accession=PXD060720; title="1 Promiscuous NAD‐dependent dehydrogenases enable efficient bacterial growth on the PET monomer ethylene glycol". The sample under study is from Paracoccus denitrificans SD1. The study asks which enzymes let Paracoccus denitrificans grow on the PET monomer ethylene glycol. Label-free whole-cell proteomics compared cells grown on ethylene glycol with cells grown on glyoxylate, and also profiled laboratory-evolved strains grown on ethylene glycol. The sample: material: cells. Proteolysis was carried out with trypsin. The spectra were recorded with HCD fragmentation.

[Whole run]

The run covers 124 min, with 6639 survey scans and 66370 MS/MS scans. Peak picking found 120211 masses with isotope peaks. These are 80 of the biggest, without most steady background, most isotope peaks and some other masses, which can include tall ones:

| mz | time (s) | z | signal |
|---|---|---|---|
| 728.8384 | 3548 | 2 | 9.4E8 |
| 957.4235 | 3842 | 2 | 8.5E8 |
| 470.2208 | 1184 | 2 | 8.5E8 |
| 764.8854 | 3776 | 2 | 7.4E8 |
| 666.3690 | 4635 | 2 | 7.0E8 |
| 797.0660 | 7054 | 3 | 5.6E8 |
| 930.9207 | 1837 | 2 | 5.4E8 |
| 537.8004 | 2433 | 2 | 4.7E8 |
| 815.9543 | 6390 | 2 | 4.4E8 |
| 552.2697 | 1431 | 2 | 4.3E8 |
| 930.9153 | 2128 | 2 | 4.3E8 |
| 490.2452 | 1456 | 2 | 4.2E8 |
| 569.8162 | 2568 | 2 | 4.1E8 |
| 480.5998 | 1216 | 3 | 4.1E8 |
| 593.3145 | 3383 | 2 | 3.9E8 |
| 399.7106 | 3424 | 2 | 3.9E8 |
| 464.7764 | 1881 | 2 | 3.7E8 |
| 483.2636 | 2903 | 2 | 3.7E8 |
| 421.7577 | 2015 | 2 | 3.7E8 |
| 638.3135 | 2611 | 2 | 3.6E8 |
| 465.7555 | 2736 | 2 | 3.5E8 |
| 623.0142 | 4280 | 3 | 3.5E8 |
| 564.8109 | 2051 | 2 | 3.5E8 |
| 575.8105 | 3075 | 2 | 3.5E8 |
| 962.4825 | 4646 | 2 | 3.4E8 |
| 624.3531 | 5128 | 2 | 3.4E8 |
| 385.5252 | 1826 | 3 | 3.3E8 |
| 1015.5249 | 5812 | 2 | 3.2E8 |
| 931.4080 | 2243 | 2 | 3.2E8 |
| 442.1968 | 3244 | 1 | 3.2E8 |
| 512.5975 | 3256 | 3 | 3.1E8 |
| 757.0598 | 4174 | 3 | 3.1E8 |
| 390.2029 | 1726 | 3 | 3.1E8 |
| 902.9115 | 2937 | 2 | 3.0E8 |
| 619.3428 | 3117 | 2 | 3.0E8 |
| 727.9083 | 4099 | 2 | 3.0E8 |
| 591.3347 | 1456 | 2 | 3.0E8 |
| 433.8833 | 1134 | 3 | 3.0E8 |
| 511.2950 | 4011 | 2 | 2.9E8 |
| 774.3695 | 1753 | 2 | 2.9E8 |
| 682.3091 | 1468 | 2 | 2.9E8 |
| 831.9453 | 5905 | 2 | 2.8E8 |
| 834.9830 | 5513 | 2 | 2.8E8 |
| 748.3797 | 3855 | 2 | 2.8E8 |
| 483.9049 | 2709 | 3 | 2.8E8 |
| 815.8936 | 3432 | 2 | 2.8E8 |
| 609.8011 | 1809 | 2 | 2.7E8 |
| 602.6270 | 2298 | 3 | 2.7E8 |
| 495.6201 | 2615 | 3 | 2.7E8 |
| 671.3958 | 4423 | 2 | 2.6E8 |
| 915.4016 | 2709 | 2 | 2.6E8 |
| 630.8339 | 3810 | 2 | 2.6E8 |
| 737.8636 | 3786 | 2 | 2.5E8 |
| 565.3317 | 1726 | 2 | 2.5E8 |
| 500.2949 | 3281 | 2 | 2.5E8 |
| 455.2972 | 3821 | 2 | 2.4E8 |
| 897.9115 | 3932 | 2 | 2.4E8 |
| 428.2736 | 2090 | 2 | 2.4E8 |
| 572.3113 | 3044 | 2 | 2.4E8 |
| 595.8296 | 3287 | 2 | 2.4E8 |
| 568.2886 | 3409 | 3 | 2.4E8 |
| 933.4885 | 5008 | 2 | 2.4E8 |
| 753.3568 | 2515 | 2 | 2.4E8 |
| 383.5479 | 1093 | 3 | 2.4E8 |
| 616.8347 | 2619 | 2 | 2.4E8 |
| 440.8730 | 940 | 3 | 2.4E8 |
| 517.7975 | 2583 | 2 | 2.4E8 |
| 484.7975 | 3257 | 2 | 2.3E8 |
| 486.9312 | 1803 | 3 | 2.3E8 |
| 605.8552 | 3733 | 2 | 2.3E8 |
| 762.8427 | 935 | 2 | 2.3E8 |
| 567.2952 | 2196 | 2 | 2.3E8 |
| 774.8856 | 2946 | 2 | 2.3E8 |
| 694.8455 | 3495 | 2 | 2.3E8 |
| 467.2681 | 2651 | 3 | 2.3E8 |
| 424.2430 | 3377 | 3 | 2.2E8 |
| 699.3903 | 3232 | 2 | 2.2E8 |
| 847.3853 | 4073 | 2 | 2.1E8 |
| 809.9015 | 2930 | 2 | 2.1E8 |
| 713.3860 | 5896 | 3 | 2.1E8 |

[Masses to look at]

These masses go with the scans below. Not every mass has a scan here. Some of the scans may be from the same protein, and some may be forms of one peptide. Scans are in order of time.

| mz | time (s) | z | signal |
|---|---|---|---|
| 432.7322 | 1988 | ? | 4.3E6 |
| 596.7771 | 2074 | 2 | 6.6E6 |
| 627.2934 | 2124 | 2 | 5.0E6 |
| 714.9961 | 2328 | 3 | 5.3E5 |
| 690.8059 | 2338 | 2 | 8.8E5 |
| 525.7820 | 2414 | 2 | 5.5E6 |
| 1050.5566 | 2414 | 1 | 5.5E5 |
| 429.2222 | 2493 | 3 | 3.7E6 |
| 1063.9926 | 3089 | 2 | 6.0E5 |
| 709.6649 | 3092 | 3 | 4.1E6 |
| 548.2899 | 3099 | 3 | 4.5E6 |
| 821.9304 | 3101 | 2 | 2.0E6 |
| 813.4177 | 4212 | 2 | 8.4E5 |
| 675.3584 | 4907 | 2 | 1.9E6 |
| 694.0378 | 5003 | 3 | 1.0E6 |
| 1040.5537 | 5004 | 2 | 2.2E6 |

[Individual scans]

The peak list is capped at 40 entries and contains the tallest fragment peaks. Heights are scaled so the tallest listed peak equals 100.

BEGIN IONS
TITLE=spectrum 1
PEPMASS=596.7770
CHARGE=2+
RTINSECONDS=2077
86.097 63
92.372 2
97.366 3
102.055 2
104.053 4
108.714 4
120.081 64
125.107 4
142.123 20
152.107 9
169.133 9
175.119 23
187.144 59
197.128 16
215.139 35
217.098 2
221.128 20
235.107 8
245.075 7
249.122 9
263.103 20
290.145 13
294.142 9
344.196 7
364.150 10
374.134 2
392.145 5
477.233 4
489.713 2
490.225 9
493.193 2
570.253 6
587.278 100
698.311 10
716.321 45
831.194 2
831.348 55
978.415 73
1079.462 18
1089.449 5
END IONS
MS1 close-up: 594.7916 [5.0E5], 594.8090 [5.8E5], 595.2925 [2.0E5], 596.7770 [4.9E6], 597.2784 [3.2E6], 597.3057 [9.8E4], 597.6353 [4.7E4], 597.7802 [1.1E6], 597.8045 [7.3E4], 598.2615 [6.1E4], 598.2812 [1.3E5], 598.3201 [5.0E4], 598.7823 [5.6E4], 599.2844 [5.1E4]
Peptide: LTFDEPAEDR (prob. 99%)
Annotated peaks: imm. L/I (86.097); imm. E (102.055); imm. F (120.081); y1 (175.119); a2 (187.144); b2-H2O (197.128); b2 (215.139); internal TF-CO (221.128); internal FD-CO (235.107); internal DE (245.075); internal TF (249.122); internal FD (263.103); y2 (290.145); y5 2+ (294.142); b3-H2O (344.196); internal TFD (364.150); internal FDE-H2O (374.134); internal FDE (392.145); b4 (477.233); y8 2+ (489.713); y4 (490.225); internal TFDE (493.193); y5-NH3 (570.253); y5 (587.278); y6-H2O (698.311); y6 (716.321); y7 (831.348); y8 (978.415); y9 (1079.462)

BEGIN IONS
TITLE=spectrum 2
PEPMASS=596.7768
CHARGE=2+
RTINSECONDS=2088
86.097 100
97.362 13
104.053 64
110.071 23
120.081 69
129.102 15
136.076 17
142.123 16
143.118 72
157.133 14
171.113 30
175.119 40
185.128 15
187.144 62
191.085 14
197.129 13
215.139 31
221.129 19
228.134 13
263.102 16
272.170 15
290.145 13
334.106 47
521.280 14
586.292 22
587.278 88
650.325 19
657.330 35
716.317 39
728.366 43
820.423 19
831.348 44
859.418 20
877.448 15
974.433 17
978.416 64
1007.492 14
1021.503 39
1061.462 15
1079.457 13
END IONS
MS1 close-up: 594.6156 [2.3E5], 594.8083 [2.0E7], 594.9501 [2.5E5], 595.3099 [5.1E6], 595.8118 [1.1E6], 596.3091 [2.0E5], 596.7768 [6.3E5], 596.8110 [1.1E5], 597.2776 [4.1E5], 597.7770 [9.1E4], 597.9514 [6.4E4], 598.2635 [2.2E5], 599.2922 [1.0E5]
Same precursor as scan 1 and at about the same time. Recurring here: scan 1's b2, y1, y2, y5, y6, y7, y8 and y9.
Peptide: LTFDEPAEDR (prob. 99%)
Annotated peaks: imm. L/I (86.097); imm. F (120.081); y1 (175.119); a2 (187.144); b2-H2O (197.129); b2 (215.139); internal FD (263.102); y2 (290.145); y5 (587.278); y6 (716.317); y7 (831.348); y8 (978.416); y9-H2O (1061.462); y9 (1079.457)
Probable second peptide in the scan: AVGSGGIEFAQR/2 at m/z 596.31, with b2 (171.113); b3 (228.134); y4 (521.280); y5 (650.325); y8 (877.448); y10 (1021.503)

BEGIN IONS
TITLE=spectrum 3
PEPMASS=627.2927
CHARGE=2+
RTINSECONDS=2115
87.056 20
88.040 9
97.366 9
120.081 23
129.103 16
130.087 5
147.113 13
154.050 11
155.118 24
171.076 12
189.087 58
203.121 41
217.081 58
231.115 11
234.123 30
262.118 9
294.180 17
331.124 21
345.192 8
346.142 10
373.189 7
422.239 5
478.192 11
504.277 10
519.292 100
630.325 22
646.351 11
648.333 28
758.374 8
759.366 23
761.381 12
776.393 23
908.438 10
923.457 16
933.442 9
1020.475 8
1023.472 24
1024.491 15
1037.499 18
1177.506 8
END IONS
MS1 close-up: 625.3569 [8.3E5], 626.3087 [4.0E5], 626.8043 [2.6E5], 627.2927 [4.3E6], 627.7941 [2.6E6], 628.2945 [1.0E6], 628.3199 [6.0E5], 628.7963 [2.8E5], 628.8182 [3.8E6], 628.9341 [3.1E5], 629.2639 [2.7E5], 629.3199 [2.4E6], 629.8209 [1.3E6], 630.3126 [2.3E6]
Peptide: VMDFDAAASAQK (prob. 99%)
Annotated peaks: imm. D (88.040); imm. F (120.081); y1-H2O (129.103); y1-NH3 (130.087); y1 (147.113); a2 (203.121); b2 (231.115); b3 (346.142); y5 (504.277); y7 (646.351); y8 (761.381); y9 (908.438); y10 (1023.472)

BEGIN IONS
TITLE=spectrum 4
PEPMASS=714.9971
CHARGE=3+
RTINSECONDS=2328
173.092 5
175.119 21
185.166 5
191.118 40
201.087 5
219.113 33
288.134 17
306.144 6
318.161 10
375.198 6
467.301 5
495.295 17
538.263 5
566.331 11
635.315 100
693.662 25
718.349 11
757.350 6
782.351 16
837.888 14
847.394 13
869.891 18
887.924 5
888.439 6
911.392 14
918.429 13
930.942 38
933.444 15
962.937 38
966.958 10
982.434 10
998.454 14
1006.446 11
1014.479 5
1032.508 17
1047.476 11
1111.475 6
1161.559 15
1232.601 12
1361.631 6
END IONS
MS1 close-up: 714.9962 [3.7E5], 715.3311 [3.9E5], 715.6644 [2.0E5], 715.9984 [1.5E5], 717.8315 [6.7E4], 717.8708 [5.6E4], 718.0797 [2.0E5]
Peptide: FASVADRDAVEAEM(+15.99)PYAER (prob. 99%)
Annotated peaks: internal EA-CO (173.092); y1 (175.119); a2 (191.118); internal EA (201.087); b2 (219.113); b3-H2O (288.134); b3 (306.144); y5 2+ (318.161); y3 (375.198); y4 (538.263); y5 (635.315); p-CH4SO 3+ (693.662); y6-CH4SO (718.349); y6 (782.351); y15-CH4SO 2+ (837.888); y7-CH4SO (847.394); y15 2+ (869.891); y7 (911.392); y8-CH4SO (918.429); y17-CH4SO 2+ (930.942); b9 (933.444); y17 2+ (962.937); y8 (982.434); y18 2+ (998.454); b10 (1032.508); y9-CH4SO (1047.476); y9 (1111.475); b11 (1161.559); b12 (1232.601); b13 (1361.631)

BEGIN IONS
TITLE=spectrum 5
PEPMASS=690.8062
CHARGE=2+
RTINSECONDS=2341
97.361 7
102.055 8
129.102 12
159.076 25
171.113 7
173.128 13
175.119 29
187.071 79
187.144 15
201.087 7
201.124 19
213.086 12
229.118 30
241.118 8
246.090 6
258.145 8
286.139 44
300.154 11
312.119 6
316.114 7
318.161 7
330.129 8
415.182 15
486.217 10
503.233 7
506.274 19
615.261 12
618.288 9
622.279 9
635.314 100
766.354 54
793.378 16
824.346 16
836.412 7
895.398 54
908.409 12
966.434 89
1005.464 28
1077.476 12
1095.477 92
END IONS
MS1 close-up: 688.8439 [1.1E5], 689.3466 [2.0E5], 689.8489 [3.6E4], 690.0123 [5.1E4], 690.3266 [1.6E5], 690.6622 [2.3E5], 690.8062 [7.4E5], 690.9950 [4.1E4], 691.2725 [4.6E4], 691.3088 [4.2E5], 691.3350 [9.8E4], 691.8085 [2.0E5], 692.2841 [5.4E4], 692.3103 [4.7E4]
Peptide: DAVEAEMPYAER (prob. 99%)
Annotated peaks: imm. E (102.055); a2 (159.076); internal AV (171.113); y1 (175.119); b2 (187.071); internal EA (201.087); internal VE-CO (201.124); internal VE (229.118); a3 (258.145); b3 (286.139); internal AVE (300.154); internal EAE-H2O (312.119); internal EAE (330.129); b4 (415.182); b5 (486.217); b6 (615.261); y5-NH3 (618.288); y5 (635.314); y6 (766.354); y7 (895.398); y8 (966.434); y9 (1095.477)

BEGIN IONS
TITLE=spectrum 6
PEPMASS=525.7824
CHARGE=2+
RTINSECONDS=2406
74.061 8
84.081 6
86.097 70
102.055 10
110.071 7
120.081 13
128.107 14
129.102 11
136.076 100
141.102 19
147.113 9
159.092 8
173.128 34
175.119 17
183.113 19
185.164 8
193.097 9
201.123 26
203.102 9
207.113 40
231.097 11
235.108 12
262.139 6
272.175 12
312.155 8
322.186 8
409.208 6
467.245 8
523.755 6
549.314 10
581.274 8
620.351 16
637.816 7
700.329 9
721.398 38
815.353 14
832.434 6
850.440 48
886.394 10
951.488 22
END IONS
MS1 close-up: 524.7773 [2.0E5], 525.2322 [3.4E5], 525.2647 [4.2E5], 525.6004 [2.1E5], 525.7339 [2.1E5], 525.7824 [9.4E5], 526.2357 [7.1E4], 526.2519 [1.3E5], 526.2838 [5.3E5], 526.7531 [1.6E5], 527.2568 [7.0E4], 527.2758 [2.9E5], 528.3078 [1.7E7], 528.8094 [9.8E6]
Peptide: VTETANLFR (prob. 99%)
Annotated peaks: imm. T (74.061); imm. L/I (86.097); imm. E (102.055); imm. F (120.081); a2 (173.128); y1 (175.119); b2-H2O (183.113); b2 (201.123); internal TE-CO (203.102); internal TE (231.097); b3-H2O (312.155); y2 (322.186); y8-H2O 2+ (467.245); y4 (549.314); y5 (620.351); y6 (721.398); y7-H2O (832.434); y7 (850.440); y8 (951.488)
Probable second peptide in the scan: YADGSFFDK/2 at m/z 525.23, with y1 (147.113); b2 (235.108); y2 (262.139); y3 (409.208); y6 (700.329); y7 (815.353); y8 (886.394)

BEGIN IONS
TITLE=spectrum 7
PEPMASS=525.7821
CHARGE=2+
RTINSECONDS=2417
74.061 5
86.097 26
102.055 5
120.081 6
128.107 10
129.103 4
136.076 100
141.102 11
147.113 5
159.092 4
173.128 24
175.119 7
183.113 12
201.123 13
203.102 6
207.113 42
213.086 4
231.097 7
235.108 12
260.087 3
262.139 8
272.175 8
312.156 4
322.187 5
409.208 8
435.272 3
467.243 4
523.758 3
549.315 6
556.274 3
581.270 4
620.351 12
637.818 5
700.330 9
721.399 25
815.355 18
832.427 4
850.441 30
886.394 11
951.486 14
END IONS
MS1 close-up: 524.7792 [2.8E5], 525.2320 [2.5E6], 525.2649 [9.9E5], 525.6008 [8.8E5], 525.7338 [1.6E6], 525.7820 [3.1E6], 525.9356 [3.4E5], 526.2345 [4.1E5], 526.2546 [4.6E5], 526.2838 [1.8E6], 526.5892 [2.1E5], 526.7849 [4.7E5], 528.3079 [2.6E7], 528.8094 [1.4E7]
The same precursor as scan 6 and at about the same time. Recurring here: that scan's b2, y1, y2, y4, y5, y6, y7 and y8.
Peptide: VTETANLFR (prob. 99%)
Annotated peaks: imm. T (74.061); imm. L/I (86.097); imm. E (102.055); imm. F (120.081); a2 (173.128); y1 (175.119); b2-H2O (183.113); b2 (201.123); b3-H2O (312.156); y2 (322.187); y3 (435.272); y8-H2O 2+ (467.243); y4 (549.315); y5 (620.351); y6 (721.399); y7-H2O (832.427); y7 (850.441); y8 (951.486)
Probable second peptide in the scan: YADGSFFDK/2 at m/z 525.23, with y1 (147.113); b2 (235.108); y2 (262.139); y3 (409.208); y4 (556.274); y6 (700.330); y7 (815.355); y8 (886.394)

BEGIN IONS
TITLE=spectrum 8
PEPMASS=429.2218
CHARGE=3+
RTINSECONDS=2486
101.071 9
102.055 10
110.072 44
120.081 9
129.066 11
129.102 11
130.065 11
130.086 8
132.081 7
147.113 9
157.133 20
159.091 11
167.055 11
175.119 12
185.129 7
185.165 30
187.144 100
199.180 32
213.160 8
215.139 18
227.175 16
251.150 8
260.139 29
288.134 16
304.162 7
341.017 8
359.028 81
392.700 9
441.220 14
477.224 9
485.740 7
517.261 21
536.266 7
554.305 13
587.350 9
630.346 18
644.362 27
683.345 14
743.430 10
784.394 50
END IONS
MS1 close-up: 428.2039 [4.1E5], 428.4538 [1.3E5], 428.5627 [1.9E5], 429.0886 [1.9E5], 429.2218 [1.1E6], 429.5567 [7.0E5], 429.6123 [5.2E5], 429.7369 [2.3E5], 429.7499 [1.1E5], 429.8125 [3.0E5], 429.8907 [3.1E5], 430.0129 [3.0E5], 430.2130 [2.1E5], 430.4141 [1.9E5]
Peptide: TLTWTELHER (prob. 99%)
Annotated peaks: imm. E (102.055); imm. H (110.072); imm. W (159.091); y1 (175.119); a2 (187.144); b2 (215.139); internal LH (251.150); internal TW-CO (260.139); internal TW (288.134); y2 (304.162); y6 2+ (392.700); y3 (441.220); y7-NH3 2+ (477.224); y7 2+ (485.740); y8 2+ (536.266); y4 (554.305); y5 (683.345); y6 (784.394)

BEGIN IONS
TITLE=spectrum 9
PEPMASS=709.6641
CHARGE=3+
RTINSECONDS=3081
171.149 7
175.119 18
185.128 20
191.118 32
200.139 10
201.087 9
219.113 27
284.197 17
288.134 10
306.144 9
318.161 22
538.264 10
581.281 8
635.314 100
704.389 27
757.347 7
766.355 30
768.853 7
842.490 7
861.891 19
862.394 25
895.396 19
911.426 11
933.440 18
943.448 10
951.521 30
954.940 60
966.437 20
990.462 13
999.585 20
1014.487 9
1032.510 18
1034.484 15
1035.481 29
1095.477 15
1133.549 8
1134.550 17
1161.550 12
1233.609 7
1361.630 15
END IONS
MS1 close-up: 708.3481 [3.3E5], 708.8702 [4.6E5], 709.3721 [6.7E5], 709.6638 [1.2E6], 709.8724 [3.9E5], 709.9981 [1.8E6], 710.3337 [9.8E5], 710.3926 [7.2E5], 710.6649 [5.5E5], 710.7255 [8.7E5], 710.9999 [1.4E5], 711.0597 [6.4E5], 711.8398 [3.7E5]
Compared with scan 4, the neutral mass is about 16.00 Da lighter. Recurring here: scan 4's b9, b10, b11, b13, y1, y4, y5 and y5 2+. Moved by the same mass, divided by the ion's charge: scan 4's y6 to 766.355, y7 to 895.396, y8 to 966.437, y9 to 1095.477, y15 2+ to 861.891.
Peptide: FASVADRDAVEAEMPYAER (prob. 99%)
Annotated peaks: y1 (175.119); a2 (191.118); internal EA (201.087); b2 (219.113); b3-H2O (288.134); b3 (306.144); y5 2+ (318.161); y4 (538.264); b11 2+ (581.281); y5 (635.314); y6 (766.355); y13 2+ (768.853); y15 2+ (861.891); y15 2+ M+1 (862.394); y7 (895.396); y16 2+ (911.426); b9 (933.440); y17 2+ (954.940); y8 (966.437); y18 2+ (990.462); b10 (1032.510); y9 (1095.477); b11 (1161.550); b13 (1361.630)

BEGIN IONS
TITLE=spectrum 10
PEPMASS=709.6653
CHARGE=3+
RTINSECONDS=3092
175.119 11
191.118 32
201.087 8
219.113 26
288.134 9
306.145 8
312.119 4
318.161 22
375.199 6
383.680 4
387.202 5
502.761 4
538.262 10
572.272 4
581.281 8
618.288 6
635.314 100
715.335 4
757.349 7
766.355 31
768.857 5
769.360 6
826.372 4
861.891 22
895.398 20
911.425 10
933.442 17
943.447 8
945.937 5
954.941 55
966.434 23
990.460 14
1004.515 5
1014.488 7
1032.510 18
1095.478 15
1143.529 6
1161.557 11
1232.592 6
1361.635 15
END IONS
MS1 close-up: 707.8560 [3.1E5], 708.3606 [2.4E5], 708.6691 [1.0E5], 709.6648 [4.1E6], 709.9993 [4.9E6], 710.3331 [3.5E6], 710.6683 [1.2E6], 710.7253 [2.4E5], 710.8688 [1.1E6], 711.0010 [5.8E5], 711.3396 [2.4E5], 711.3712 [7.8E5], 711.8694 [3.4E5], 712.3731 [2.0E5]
Same precursor as scan 9 and at about the same time. Recurring here: scan 9's y7, y8, y9, y13 2+, y15 2+, y16 2+, y17 2+ and y18 2+.
Peptide: FASVADRDAVEAEMPYAER (prob. 99%)
Annotated peaks: y1 (175.119); a2 (191.118); internal EA (201.087); b2 (219.113); b3-H2O (288.134); b3 (306.145); y5 2+ (318.161); y3 (375.199); y6 2+ (383.680); b4-H2O (387.202); y4 (538.262); b11-H2O 2+ (572.272); b11 2+ (581.281); y5-NH3 (618.288); y5 (635.314); y6 (766.355); y13 2+ (768.857); y13 2+ M+1 (769.360); y14 2+ (826.372); y15 2+ (861.891); y7 (895.398); y16 2+ (911.425); b9 (933.442); y17-H2O 2+ (945.937); y17 2+ (954.941); y8 (966.434); y18 2+ (990.460); a10 (1004.515); b10 (1032.510); y9 (1095.478); b11 (1161.557); b12 (1232.592); b13 (1361.635)

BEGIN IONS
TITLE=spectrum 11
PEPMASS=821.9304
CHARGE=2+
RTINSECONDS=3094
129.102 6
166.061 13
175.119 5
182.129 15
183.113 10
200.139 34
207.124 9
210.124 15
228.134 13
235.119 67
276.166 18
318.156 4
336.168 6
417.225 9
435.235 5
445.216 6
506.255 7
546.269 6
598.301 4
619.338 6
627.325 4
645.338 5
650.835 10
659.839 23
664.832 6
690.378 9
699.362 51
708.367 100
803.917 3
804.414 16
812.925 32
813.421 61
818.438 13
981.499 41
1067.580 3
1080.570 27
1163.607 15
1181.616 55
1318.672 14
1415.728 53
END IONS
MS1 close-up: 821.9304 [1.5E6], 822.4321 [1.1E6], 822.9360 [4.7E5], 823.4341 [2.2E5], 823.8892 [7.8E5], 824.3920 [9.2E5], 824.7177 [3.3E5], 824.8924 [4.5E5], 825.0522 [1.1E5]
Peptide: QVPHTVYQALTETR (prob. 99%)
Annotated peaks: y1 (175.119); a2 (200.139); internal PH-CO (207.124); b2-H2O (210.124); b2 (228.134); internal PH (235.119); y2 (276.166); internal PHT-H2O (318.156); internal PHT (336.168); internal VPHT (435.235); b4-NH3 (445.216); y4 (506.255); b5-NH3 (546.269); internal PHTVY (598.301); y5 (619.338); b6-NH3 (645.338); y11-H2O 2+ (650.835); y11 2+ (659.839); y6 (690.378); y12-H2O 2+ (699.362); y12 2+ (708.367); p-H2O 2+ (812.925); p-NH3 2+ (813.421); y7 (818.438); y8 (981.499); y9 (1080.570); y10-H2O (1163.607); y10 (1181.616); y11 (1318.672); y12 (1415.728)

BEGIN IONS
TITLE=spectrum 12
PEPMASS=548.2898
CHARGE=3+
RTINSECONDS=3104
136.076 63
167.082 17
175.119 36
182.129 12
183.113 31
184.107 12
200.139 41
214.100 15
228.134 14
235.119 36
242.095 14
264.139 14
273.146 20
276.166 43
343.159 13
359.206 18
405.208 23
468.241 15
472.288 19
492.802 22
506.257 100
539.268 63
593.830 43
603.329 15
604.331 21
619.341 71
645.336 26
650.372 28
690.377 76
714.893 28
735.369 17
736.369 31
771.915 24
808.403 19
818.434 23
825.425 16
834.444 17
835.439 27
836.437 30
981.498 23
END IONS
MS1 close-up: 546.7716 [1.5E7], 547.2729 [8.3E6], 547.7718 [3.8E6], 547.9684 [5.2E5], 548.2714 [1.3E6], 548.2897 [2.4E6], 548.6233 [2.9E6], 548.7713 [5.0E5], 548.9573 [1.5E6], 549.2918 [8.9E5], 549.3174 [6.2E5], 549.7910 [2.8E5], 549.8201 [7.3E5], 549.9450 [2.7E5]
The same neutral mass as scan 11, at another charge and at about the same time. Recurring here: scan 11's b2, y1, y2, y4, y5, y6, y7 and y8.
Peptide: QVPHTVYQALTETR (prob. 99%)
Annotated peaks: imm. Y (136.076); y1 (175.119); a2 (200.139); b2 (228.134); internal PH (235.119); b5-H2O 2+ (273.146); y2 (276.166); y3 (405.208); b8-H2O 2+ (468.241); y4 (506.257); y5 (619.341); b6-NH3 (645.336); y6 (690.377); b7-NH3 (808.403); y7 (818.434); b7 (825.425); y8 (981.498)

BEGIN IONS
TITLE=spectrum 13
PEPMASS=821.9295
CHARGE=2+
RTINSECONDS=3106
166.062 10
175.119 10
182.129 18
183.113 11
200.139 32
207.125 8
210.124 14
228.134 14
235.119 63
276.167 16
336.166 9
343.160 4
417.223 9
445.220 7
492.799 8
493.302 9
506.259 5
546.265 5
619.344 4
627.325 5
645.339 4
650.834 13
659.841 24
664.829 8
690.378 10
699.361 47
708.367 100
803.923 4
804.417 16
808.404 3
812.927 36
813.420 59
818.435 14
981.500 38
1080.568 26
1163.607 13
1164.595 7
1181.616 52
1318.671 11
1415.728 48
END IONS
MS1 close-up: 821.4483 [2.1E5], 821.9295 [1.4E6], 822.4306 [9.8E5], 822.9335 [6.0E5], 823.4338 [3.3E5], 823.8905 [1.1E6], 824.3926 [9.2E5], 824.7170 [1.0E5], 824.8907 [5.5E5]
The same precursor as scan 11 and at about the same time. Recurring here: scan 11's y7, y8, y9, y10, y11, y11 2+, y12 and y12 2+.
Peptide: QVPHTVYQALTETR (prob. 99%)
Annotated peaks: y1 (175.119); a2 (200.139); internal PH-CO (207.125); b2-H2O (210.124); b2 (228.134); internal PH (235.119); y2 (276.167); internal PHT (336.166); b4-NH3 (445.220); y4 (506.259); b5-NH3 (546.265); y5 (619.344); b6-NH3 (645.339); y11-H2O 2+ (650.834); y11 2+ (659.841); y6 (690.378); y12-H2O 2+ (699.361); y12 2+ (708.367); b7-NH3 (808.404); p-H2O 2+ (812.927); p-NH3 2+ (813.420); y7 (818.435); y8 (981.500); y9 (1080.568); y10-H2O (1163.607); y10-NH3 (1164.595); y10 (1181.616); y11 (1318.671); y12 (1415.728)

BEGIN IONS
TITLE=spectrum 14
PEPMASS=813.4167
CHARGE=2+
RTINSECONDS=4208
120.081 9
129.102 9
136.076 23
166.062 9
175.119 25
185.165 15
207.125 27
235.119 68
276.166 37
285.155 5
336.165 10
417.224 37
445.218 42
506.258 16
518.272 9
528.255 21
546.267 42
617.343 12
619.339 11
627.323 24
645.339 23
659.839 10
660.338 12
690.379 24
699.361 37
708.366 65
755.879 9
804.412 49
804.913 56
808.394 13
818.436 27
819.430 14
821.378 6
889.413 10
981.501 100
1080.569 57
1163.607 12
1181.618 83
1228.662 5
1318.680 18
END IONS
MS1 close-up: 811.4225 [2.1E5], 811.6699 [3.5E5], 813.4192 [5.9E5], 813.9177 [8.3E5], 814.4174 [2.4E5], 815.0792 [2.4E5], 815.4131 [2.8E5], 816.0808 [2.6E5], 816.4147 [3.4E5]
Relative to scan 13, the neutral mass is about 17.03 Da lighter. The peaks in common include scan 13's y6, y7, y8, y9, y10, y11, y11 2+ and y12 2+.
Peptide: (-17.03)-QVPHTVYQALTETR (prob. 99%)
Annotated peaks: imm. Y (136.076); y1 (175.119); internal PH-CO (207.125); internal PH (235.119); y2 (276.166); internal PHT (336.165); a4 (417.224); b4 (445.218); y4 (506.258); a5 (518.272); b5-H2O (528.255); b5 (546.267); a6 (617.343); y5 (619.339); b6-H2O (627.323); b6 (645.339); y11 2+ (659.839); y11 2+ M+1 (660.338); y6 (690.379); y12-H2O 2+ (699.361); y12 2+ (708.366); p-H2O 2+ (804.412); p-NH3 2+ (804.913); b7 (808.394); y7 (818.436); y8 (981.501); y9 (1080.569); y10-H2O (1163.607); y10 (1181.618); y11 (1318.680)

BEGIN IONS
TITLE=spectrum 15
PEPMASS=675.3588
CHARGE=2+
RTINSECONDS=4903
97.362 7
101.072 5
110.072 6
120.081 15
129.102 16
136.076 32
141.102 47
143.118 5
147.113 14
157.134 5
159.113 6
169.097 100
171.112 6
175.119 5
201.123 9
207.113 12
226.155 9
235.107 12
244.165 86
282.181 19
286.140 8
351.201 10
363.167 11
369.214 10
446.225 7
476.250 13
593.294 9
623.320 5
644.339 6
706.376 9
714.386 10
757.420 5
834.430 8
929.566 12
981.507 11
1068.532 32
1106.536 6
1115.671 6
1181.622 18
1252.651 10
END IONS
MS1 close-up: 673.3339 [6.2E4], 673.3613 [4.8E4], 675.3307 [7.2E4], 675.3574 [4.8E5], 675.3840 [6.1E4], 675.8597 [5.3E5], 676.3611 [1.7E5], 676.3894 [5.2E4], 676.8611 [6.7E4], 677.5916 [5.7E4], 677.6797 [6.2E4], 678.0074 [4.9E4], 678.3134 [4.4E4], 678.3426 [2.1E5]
Peptide: PAISFQLFSDPK (prob. 99%)
Annotated peaks: imm. Q (101.072); imm. F (120.081); y1-H2O (129.102); a2 (141.102); y1 (147.113); b2 (169.097); internal IS (201.123); internal SF-CO (207.113); y2-H2O (226.155); internal SF (235.107); y2 (244.165); b3 (282.181); b4-H2O (351.201); internal SFQ (363.167); b4 (369.214); y4 (446.225); internal ISFQ (476.250); y5 (593.294); b6 (644.339); y6 (706.376); b7 (757.420); y7 (834.430); y8 (981.507); y9 (1068.532); b10 (1106.536); y10 (1181.622); y11 (1252.651)

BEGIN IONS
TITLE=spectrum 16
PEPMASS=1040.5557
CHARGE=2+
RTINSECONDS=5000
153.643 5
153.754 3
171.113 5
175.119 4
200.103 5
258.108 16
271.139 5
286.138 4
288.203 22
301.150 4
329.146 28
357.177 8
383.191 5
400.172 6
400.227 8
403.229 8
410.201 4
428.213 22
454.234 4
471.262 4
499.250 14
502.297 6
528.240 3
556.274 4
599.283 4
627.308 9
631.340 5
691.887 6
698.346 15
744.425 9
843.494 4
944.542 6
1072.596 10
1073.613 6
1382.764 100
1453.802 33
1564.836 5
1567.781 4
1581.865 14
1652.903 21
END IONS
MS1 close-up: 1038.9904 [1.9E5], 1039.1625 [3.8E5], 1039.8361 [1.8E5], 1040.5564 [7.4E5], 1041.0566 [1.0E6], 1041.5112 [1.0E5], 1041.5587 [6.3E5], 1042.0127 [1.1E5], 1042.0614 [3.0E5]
Peptide: AADAVAQAPNVQTVLEVDLR (prob. 99%)
Annotated peaks: internal AV (171.113); y1 (175.119); internal AQ (200.103); b3 (258.108); internal AQA (271.139); internal DAV (286.138); y2 (288.203); a4 (301.150); b4 (329.146); internal ADAV (357.177); y3 (403.229); b5-H2O (410.201); b5 (428.213); b6 (499.250); y4 (502.297); b7 (627.308); y5 (631.340); y12 2+ (691.887); b8 (698.346); y6 (744.425); y7 (843.494); y8 (944.542); y9 (1072.596); y12 (1382.764); y13 (1453.802); y14-NH3 (1564.836); y14 (1581.865); y15 (1652.903)

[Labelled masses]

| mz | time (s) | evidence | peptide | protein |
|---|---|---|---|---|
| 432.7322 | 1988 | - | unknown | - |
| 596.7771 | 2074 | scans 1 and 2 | LTFDEPAEDR | AMP-dependent synthetase and ligase (A1B3K3) |
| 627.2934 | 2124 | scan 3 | VMDFDAAASAQK | AMP-dependent synthetase and ligase (A1B3K3) |
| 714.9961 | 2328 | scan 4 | FASVADRDAVEAEM(+15.99)PYAER | AMP-dependent synthetase and ligase (A1B3K3) |
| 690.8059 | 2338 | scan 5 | DAVEAEMPYAER | AMP-dependent synthetase and ligase (A1B3K3) |
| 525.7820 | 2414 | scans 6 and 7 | VTETANLFR | AMP-dependent synthetase and ligase (A1B3K3) |
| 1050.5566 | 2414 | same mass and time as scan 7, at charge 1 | VTETANLFR | AMP-dependent synthetase and ligase (A1B3K3) |
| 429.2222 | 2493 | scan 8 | TLTWTELHER | AMP-dependent synthetase and ligase (A1B3K3) |
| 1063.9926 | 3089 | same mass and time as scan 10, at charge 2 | FASVADRDAVEAEMPYAER | AMP-dependent synthetase and ligase (A1B3K3) |
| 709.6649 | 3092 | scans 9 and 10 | FASVADRDAVEAEMPYAER | AMP-dependent synthetase and ligase (A1B3K3) |
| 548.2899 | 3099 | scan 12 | QVPHTVYQALTETR | AMP-dependent synthetase and ligase (A1B3K3) |
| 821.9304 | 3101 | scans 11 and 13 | QVPHTVYQALTETR | AMP-dependent synthetase and ligase (A1B3K3) |
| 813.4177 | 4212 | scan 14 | (-17.03)-QVPHTVYQALTETR | AMP-dependent synthetase and ligase (A1B3K3) |
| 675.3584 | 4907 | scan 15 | PAISFQLFSDPK | AMP-dependent synthetase and ligase (A1B3K3) |
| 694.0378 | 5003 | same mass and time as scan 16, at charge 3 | AADAVAQAPNVQTVLEVDLR | AMP-dependent synthetase and ligase (A1B3K3) |
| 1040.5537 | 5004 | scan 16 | AADAVAQAPNVQTVLEVDLR | AMP-dependent synthetase and ligase (A1B3K3) |

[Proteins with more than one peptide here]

- Scans 1, 2, 3, 4, 5, 6, 7, 8, 9, 10, 11, 12, 13, 14, 15 and 16: 9 peptides of AMP-dependent synthetase and ligase (Pden_2005, A1B3K3). These scans cover residues 4-36, 43-54, 59-77, 149-168, 194-205 and 209-218 of its 629 residues.